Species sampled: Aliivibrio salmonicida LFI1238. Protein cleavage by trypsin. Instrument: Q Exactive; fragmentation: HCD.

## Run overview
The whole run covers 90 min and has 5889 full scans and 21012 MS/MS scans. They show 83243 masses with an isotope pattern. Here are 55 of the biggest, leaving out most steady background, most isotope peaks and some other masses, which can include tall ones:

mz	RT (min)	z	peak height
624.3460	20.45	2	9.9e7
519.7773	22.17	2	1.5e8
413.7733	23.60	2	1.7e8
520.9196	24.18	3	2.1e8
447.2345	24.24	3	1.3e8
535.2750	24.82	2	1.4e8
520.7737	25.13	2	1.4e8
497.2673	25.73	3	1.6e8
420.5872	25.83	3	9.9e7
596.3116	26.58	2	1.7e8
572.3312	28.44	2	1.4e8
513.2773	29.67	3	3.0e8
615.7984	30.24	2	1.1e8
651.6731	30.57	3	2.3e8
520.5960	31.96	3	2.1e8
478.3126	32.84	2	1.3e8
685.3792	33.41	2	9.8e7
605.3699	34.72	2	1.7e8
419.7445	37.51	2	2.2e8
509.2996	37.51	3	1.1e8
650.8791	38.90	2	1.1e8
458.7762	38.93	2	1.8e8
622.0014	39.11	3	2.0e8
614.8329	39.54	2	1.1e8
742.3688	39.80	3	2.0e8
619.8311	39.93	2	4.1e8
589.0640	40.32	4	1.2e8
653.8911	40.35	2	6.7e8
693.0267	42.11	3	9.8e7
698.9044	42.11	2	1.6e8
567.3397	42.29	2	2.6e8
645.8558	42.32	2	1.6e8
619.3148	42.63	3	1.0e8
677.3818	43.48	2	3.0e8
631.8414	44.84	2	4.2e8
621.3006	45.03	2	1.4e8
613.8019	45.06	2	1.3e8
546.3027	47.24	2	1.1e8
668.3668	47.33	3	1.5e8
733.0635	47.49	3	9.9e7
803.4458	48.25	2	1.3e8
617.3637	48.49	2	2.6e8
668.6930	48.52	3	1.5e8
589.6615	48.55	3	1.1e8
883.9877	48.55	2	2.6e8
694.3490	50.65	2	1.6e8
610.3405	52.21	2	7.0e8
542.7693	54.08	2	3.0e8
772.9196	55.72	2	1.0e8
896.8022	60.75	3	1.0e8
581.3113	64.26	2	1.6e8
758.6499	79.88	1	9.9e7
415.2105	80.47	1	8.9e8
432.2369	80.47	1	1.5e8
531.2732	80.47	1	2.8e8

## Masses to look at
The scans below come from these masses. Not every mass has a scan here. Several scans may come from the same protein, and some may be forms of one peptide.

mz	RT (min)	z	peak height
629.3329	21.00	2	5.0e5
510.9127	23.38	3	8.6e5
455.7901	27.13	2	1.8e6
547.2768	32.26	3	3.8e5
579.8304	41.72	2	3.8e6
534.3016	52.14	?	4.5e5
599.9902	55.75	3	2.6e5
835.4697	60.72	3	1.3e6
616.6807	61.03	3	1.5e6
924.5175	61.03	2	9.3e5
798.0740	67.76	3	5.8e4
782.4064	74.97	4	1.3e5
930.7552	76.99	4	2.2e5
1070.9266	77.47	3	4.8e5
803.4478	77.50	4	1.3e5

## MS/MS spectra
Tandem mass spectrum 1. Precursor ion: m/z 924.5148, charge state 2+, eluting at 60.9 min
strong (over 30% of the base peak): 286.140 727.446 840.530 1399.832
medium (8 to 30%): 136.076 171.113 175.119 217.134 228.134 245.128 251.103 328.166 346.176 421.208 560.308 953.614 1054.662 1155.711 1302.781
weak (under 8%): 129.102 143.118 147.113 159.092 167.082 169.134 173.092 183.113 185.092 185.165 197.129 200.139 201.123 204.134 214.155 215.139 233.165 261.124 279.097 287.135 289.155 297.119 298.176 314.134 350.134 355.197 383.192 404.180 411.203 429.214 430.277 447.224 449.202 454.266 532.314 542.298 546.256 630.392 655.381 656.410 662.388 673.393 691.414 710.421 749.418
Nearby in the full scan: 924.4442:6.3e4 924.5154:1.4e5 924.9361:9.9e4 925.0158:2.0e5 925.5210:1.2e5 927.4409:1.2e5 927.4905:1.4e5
Putative peptide: VADYPFTTLIPSLGVVR
Probability correct: 99%
Peaks accounted for:
- immonium Y, 136.076
- a2, 143.118
- int(PS-H2O), 167.082
- b2, 171.113
- y1, 175.119
- int(SL-H2O), 183.113
- int(PS), 185.092
- int(TL-H2O), 197.129
- int(SL), 201.123
- int(TL), 215.139
- int(PF-CO), 217.134
- int(PF), 245.128
- int(DY-CO), 251.103
- int(YP), 261.124
- int(DY), 279.097
- b3, 286.140
- int(IPS), 298.176
- int(PFT-H2O), 328.166
- int(PFT), 346.176
- int(ADY), 350.134
- int(PSLG), 355.197
- a4, 421.208
- y4, 430.277
- int(PFTT), 447.224
- b4, 449.202
- int(PSLGV), 454.266
- b5, 546.256
- int(PFTTL), 560.308
- y6, 630.392
- int(PFTTLI), 673.393
- y13-H2O++, 691.414
- y7-NH3, 710.421
- y7, 727.446
- y8, 840.530
- y9, 953.614
- y10, 1054.662
- y11, 1155.711
- y12, 1302.781
- y13, 1399.832

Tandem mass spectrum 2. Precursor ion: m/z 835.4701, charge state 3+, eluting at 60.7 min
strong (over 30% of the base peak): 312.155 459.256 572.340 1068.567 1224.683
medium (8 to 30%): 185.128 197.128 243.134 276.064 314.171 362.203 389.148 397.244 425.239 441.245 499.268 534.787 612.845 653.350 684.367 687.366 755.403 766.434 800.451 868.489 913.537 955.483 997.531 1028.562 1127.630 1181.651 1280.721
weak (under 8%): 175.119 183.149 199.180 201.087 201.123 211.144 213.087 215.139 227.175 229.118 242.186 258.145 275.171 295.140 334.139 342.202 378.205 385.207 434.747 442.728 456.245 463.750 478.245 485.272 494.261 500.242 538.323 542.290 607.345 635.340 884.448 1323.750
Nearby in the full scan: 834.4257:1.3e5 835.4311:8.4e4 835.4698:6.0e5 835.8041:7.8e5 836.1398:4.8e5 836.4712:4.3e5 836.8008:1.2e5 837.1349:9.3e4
Putative peptide: LKGDGAAAALEALVPVDIIDLPSQK
Probability correct: 99%
Peaks accounted for:
- int(LP-CO), 183.149
- int(AL), 185.128
- int(VP), 197.128
- int(II-CO), 199.180
- int(EA), 201.087
- int(DI-CO), 201.123
- int(LP), 211.144
- int(LE-CO), 215.139
- int(II), 227.175
- int(DI), 229.118
- b2, 242.186
- int(LE), 243.134
- y2-NH3, 258.145
- y2, 275.171
- int(PVD), 312.155
- int(ALE), 314.171
- int(DII), 342.202
- y3, 362.203
- b9++, 378.205
- int(AALE), 385.207
- int(PVDI), 425.239
- b10++, 434.747
- y4-H2O, 441.245
- y4, 459.256
- b11++, 499.268
- b12++, 534.787
- int(PVDII), 538.323
- b6, 542.290
- y5, 572.340
- y11++, 612.845
- int(PVDIID), 653.350
- b8, 684.367
- y6, 687.366
- b9, 755.403
- y7, 800.451
- b10, 868.489
- y8, 913.537
- b11, 997.531
- y9, 1028.562
- b12, 1068.567
- y10, 1127.630
- b13, 1181.651
- y11, 1224.683
- b14, 1280.721
- y12, 1323.750

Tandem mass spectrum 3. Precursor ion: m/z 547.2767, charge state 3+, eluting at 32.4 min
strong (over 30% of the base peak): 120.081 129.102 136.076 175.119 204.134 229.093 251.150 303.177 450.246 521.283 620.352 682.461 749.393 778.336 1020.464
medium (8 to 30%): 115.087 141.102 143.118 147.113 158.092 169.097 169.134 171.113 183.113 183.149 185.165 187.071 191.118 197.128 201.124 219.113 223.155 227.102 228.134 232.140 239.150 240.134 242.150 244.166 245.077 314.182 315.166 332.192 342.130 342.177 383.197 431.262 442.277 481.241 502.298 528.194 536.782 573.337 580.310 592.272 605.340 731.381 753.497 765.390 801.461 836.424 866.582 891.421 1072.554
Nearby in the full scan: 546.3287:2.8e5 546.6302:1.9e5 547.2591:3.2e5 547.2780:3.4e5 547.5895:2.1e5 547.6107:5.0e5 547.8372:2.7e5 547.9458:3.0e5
Putative peptide: HLPEDEGIEVAFAGR
Probability correct: 99%
Peaks accounted for:
- immonium F, 120.081
- int(GI-CO), 143.118
- y1-NH3, 158.092
- int(GI), 171.113
- y1, 175.119
- int(EG), 187.071
- int(AF-CO), 191.118
- int(AF), 219.113
- a2, 223.155
- int(PE), 227.102
- y2, 232.140
- int(ED), 245.077
- b2, 251.150
- y3, 303.177
- int(PED), 342.130
- y4, 450.246
- y5, 521.283
- int(PEDEG), 528.194
- b5, 592.272
- y6, 620.352
- y7-H2O, 731.381
- y7, 749.393
- b7, 778.336
- b8, 891.421
- b9, 1020.464
Looks chimeric with: HITEVQGAIPAPLNYHGFPK [z=4] - y1 147.113, y2 244.166, b4 481.241, b5 580.310, b7 765.390, b8 836.424, y9 1072.554

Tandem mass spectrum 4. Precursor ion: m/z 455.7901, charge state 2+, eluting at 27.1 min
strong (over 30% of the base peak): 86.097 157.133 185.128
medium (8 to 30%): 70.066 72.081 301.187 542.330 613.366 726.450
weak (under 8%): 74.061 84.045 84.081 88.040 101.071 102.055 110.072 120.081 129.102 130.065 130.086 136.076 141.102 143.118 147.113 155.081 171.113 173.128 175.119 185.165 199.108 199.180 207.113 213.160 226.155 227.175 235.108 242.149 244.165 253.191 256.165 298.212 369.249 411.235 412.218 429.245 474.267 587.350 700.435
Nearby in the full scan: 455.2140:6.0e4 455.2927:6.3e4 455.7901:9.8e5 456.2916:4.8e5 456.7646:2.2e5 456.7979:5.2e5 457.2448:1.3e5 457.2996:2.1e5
Putative peptide: ALLALQGPK
Probability correct: 99%
Peaks accounted for:
- immonium P, 70.066
- immonium Q-NH3, 84.045
- immonium K-NH3, 84.081
- immonium L/I, 86.097
- immonium Q, 101.071
- y1-H2O, 129.102
- y1-NH3, 130.086
- y1, 147.113
- int(GP), 155.081
- a2, 157.133
- b2, 185.128
- int(LL-CO), 199.180
- y2-H2O, 226.155
- int(LL), 227.175
- int(LQ), 242.149
- y2, 244.165
- b3, 298.212
- y3, 301.187
- b4, 369.249
- y4-H2O, 411.235
- y4-NH3, 412.218
- y4, 429.245
- y5, 542.330
- y6, 613.366
- y7, 726.450

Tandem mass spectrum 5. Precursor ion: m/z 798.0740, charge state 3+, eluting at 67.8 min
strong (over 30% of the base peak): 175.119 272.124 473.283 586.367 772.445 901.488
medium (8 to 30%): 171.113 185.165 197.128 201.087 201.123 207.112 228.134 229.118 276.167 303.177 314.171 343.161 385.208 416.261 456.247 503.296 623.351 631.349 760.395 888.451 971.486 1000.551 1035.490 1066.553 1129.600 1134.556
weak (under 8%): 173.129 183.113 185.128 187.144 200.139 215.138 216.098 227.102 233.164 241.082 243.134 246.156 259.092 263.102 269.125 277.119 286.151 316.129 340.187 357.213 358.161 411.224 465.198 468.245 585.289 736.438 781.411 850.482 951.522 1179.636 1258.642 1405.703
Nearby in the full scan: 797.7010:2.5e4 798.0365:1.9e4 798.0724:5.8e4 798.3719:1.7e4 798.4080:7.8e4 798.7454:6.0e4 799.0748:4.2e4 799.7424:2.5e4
Putative peptide: AAELAETLTSFEEVEWIGLGAR
Probability correct: 99%
Peaks accounted for:
- int(IG), 171.113
- y1, 175.119
- int(LA), 185.128
- int(TL-CO), 187.144
- int(TL-H2O), 197.128
- int(AE), 201.087
- int(EV-CO), 201.123
- int(TL), 215.138
- int(GLG), 228.134
- int(EV), 229.118
- int(EE-H2O), 241.082
- int(EL), 243.134
- y2, 246.156
- int(EE), 259.092
- b3, 272.124
- int(FE), 277.119
- y3-NH3, 286.151
- y3, 303.177
- int(AEL), 314.171
- int(EW), 316.129
- a4, 357.213
- int(EEV), 358.161
- b4, 385.208
- y4, 416.261
- b5, 456.247
- int(TSFE), 465.198
- y5, 473.283
- b6, 585.289
- y6, 586.367
- y7, 772.445
- b8-H2O, 781.411
- y8, 901.488
- y9, 1000.551
- y10, 1129.600
- b11, 1134.556
- y11, 1258.642
- y12, 1405.703

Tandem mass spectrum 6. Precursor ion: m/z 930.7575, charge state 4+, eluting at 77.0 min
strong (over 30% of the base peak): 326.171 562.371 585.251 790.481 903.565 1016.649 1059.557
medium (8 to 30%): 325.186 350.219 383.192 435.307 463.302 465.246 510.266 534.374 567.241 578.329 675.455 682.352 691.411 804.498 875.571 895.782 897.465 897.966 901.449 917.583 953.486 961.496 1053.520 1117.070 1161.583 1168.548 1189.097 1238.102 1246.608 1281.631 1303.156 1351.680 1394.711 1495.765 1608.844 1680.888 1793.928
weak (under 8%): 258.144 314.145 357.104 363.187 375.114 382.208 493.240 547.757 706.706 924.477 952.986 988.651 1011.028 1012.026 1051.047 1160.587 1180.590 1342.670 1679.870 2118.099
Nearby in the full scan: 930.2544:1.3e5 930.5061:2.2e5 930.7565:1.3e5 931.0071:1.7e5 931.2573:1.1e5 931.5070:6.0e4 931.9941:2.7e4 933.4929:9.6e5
Putative peptide: VLLHVIDILPIDGSDPVQNALTIIDELERYSEK as its M+2 isotope
Probability correct: 99%
Peaks accounted for:
- y2-H2O, 258.144
- int(QNA), 314.145
- int(PVQ), 325.186
- int(PID), 326.171
- int(LHV), 350.219
- y3, 363.187
- int(DGSD), 375.114
- int(PIDG), 383.192
- a4, 435.307
- b4, 463.302
- int(HVID), 465.246
- int(PVQNA), 510.266
- a5, 534.374
- b5, 562.371
- int(PIDGSD), 585.251
- b6, 675.455
- y5, 682.352
- y18+++, 706.706
- b7, 790.481
- a8, 875.571
- y15++, 897.465
- y15++ M+1, 897.966
- y24+++, 901.449
- b8, 903.565
- y7, 924.477
- y16-NH3++, 952.986
- y16-NH3++ M+1, 953.486
- y16++, 961.496
- a9, 988.651
- y17++, 1011.028
- b9, 1016.649
- y18-NH3++, 1051.047
- y8, 1053.520
- y18++, 1059.557
- y19++, 1117.070
- y20++, 1160.587
- y9, 1168.548
- y21-NH3++, 1180.590
- y21++, 1189.097
- y22-NH3++, 1238.102
- y22++, 1246.608
- y10, 1281.631
- y23++, 1303.156
- y24-H2O++, 1342.670
- y24++, 1351.680
- y11, 1394.711
- y12, 1495.765
- y13, 1608.844
- y14, 1679.870
- y15, 1793.928
- y18, 2118.099

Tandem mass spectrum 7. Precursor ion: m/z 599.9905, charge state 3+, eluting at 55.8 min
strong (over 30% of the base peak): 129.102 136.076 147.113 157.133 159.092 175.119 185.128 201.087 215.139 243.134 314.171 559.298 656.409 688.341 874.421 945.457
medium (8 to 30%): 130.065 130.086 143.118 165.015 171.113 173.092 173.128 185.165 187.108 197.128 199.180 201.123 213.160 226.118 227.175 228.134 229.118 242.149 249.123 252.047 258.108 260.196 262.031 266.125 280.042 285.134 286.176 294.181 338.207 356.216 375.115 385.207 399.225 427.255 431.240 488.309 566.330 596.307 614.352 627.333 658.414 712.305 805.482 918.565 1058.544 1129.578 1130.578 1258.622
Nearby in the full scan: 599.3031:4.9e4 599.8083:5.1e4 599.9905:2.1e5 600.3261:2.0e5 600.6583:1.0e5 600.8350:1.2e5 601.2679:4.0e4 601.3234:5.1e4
Putative peptide: IAEILEALAWEGAHFK
Probability correct: 99%
Peaks accounted for:
- y1-H2O, 129.102
- y1-NH3, 130.086
- y1, 147.113
- a2, 157.133
- immonium W, 159.092
- int(AE-CO), 173.092
- b2, 185.128
- int(IL-CO), 199.180
- int(AE), 201.087
- int(EI-CO), 215.139
- int(IL), 227.175
- int(EI), 243.134
- int(EGA), 258.108
- int(GAH), 266.125
- int(HF), 285.134
- a3, 286.176
- y2, 294.181
- b3, 314.171
- int(EIL-H2O), 338.207
- int(EIL), 356.216
- int(EALA), 385.207
- b4, 427.255
- y3, 431.240
- y5, 559.298
- y6, 688.341
- y7, 874.421
- y8, 945.457
- y9, 1058.544
- y10, 1129.578
- y10 M+1, 1130.578
- y11, 1258.622

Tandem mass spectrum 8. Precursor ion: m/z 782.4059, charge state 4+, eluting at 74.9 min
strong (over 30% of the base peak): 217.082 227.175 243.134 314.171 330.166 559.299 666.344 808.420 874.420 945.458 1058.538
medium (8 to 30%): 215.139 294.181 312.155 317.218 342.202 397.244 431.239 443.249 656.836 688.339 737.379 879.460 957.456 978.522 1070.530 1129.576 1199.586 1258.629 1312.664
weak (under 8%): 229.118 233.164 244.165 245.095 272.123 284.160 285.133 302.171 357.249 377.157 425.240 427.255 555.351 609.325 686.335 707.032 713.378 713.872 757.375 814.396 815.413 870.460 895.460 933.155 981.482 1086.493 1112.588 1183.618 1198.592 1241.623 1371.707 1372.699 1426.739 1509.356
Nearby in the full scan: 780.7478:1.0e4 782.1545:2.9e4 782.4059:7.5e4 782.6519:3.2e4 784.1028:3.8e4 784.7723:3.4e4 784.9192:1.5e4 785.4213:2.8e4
Putative peptide: TDLLLEAEADEKIAEILEALAWEGAHFK as its M+1 isotope
Probability correct: 99%
Peaks accounted for:
- int(LE-CO), 215.139
- b2, 217.082
- int(LL), 227.175
- int(DL), 229.118
- int(LE), 243.134
- int(AEA), 272.123
- int(HF), 285.133
- y2, 294.181
- a3, 302.171
- b3-H2O, 312.155
- int(LEA), 314.171
- b3, 330.166
- int(DLL), 342.202
- b4-H2O, 425.240
- int(LLEA), 427.255
- y3, 431.239
- b4, 443.249
- y5, 559.299
- y6, 688.339
- y7, 874.420
- y8, 945.458
- y9, 1058.538
- y10, 1129.576
- y11, 1258.629
- b24++, 1312.664
- y12, 1371.707
- y12 M+1, 1372.699

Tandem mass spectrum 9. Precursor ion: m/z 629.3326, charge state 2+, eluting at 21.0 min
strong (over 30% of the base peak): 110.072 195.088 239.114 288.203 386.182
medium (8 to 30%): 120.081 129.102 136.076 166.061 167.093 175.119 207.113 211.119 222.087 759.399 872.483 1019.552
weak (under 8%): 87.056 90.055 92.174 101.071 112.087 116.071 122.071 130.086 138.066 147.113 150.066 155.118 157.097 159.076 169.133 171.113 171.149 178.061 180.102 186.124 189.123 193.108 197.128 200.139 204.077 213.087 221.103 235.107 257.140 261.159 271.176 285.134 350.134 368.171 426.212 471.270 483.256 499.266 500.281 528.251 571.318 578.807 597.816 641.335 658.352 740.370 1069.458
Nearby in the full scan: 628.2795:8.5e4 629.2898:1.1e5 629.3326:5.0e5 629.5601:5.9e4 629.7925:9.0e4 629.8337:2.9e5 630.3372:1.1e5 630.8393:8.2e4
Putative peptide: THFITSAPDIR
Probability correct: 99%
Peaks accounted for:
- immonium H, 110.072
- immonium R-NH3, 112.087
- immonium F, 120.081
- int(SA), 159.076
- y1, 175.119
- a2, 211.119
- int(PD), 213.087
- b2-H2O, 221.103
- b2, 239.114
- int(HF-CO), 257.140
- int(FI), 261.159
- y2-NH3, 271.176
- int(HF), 285.134
- y2, 288.203
- b3-H2O, 368.171
- b3, 386.182
- a4, 471.270
- y4-NH3, 483.256
- b4, 499.266
- y4, 500.281
- y5, 571.318
- y10++, 578.807
- y6, 658.352
- b7-H2O, 740.370
- y7, 759.399
- y8, 872.483
- y9, 1019.552

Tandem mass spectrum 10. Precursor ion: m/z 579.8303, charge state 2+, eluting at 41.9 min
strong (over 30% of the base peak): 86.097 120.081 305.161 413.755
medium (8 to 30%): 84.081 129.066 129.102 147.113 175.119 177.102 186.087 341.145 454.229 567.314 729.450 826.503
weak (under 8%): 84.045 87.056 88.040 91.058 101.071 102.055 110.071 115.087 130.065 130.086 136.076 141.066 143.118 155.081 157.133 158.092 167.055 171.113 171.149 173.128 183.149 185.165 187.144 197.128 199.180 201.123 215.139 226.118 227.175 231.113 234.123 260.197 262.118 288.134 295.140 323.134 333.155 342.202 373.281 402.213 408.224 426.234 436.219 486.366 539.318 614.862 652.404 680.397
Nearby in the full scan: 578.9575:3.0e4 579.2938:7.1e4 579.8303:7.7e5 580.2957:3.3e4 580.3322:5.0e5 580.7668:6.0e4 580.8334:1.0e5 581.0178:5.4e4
Putative peptide: AGGFPGADIILK
Probability correct: 99%
Peaks accounted for:
- immonium K-NH3, 84.081
- immonium L/I, 86.097
- immonium D, 88.040
- a2, 101.071
- immonium F, 120.081
- b2, 129.066
- y1-H2O, 129.102
- y1-NH3, 130.086
- y1, 147.113
- int(PG), 155.081
- a3, 158.092
- b3, 186.087
- int(II-CO), 199.180
- int(PGA), 226.118
- int(II), 227.175
- y2, 260.197
- int(GGF), 262.118
- a4, 305.161
- b4, 333.155
- int(PGAD), 341.145
- int(DII), 342.202
- y3, 373.281
- y8++, 413.755
- int(PGADI), 454.229
- y4, 486.366
- int(PGADII), 567.314
- y7, 729.450
- y8, 826.503

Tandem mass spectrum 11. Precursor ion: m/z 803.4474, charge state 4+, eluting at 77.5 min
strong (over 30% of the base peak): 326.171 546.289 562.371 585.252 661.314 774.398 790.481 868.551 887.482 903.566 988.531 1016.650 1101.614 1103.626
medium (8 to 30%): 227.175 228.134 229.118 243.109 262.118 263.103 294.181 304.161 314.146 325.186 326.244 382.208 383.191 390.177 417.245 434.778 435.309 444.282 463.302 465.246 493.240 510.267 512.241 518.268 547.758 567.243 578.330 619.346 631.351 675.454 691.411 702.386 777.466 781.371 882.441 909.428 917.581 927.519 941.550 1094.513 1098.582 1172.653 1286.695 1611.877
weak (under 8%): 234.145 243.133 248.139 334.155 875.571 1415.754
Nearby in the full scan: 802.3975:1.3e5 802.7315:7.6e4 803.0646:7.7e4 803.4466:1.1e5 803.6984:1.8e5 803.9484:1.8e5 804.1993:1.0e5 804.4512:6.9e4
Putative peptide: VLLHVIDILPIDGSDPVQNALTIIDELER
Probability correct: 99%
Peaks accounted for:
- int(LL), 227.175
- int(VQ), 228.134
- int(ID), 229.118
- int(QN), 243.109
- int(EL), 243.133
- y2, 304.161
- int(QNA), 314.146
- int(PVQ), 325.186
- int(PID), 326.171
- b3, 326.244
- int(PIDG), 383.191
- y3, 417.245
- a4, 435.309
- b4, 463.302
- int(HVID), 465.246
- int(PVQNA), 510.267
- y4, 546.289
- b5, 562.371
- int(PIDGSD), 585.252
- y5, 661.314
- b6, 675.454
- y6, 774.398
- b7, 790.481
- a8, 875.571
- y7, 887.482
- b8, 903.566
- y8, 988.531
- b9, 1016.650
- y9, 1101.614
- y10, 1172.653
- y11, 1286.695

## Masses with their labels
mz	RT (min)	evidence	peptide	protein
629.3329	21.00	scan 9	THFITSAPDIR	engB
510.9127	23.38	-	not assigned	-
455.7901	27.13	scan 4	ALLALQGPK	aminomethyltransferase (B6ERB8)
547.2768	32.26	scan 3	HLPEDEGIEVAFAGR	engB
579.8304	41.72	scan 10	AGGFPGADIILK	aminomethyltransferase (B6ERB8)
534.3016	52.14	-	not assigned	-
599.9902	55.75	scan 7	IAEILEALAWEGAHFK	obg
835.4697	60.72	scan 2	LKGDGAAAALEALVPVDIIDLPSQK	aminomethyltransferase (B6ERB8)
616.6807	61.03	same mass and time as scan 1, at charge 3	VADYPFTTLIPSLGVVR	obg
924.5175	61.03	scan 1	VADYPFTTLIPSLGVVR	obg
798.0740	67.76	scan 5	AAELAETLTSFEEVEWIGLGAR	aminomethyltransferase (B6ERB8)
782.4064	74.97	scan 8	TDLLLEAEADEKIAEILEALAWEGAHFK as its M+1 isotope	obg
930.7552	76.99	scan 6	VLLHVIDILPIDGSDPVQNALTIIDELERYSEK as its M+2 isotope	obg
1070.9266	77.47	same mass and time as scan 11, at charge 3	VLLHVIDILPIDGSDPVQNALTIIDELER	obg
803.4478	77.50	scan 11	VLLHVIDILPIDGSDPVQNALTIIDELER	obg

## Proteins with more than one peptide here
- Scans 1, 6, 7, 8 and 11: 5 peptides of GTPase Obg (obg, B6EL43). These scans cover residues 186-202, 240-272 and 285-312 of its 392 residues.
- Scans 2, 4, 5 and 10: 4 peptides of aminomethyltransferase (VSAL_II0496, B6ERB8). These scans cover residues 61-85, 144-152, 204-225 and 267-278 of its 372 residues.
- Scans 3 and 9: 2 peptides of Probable GTP-binding protein EngB (engB, B6EPK9). These scans cover residues 19-44 of its 224 residues.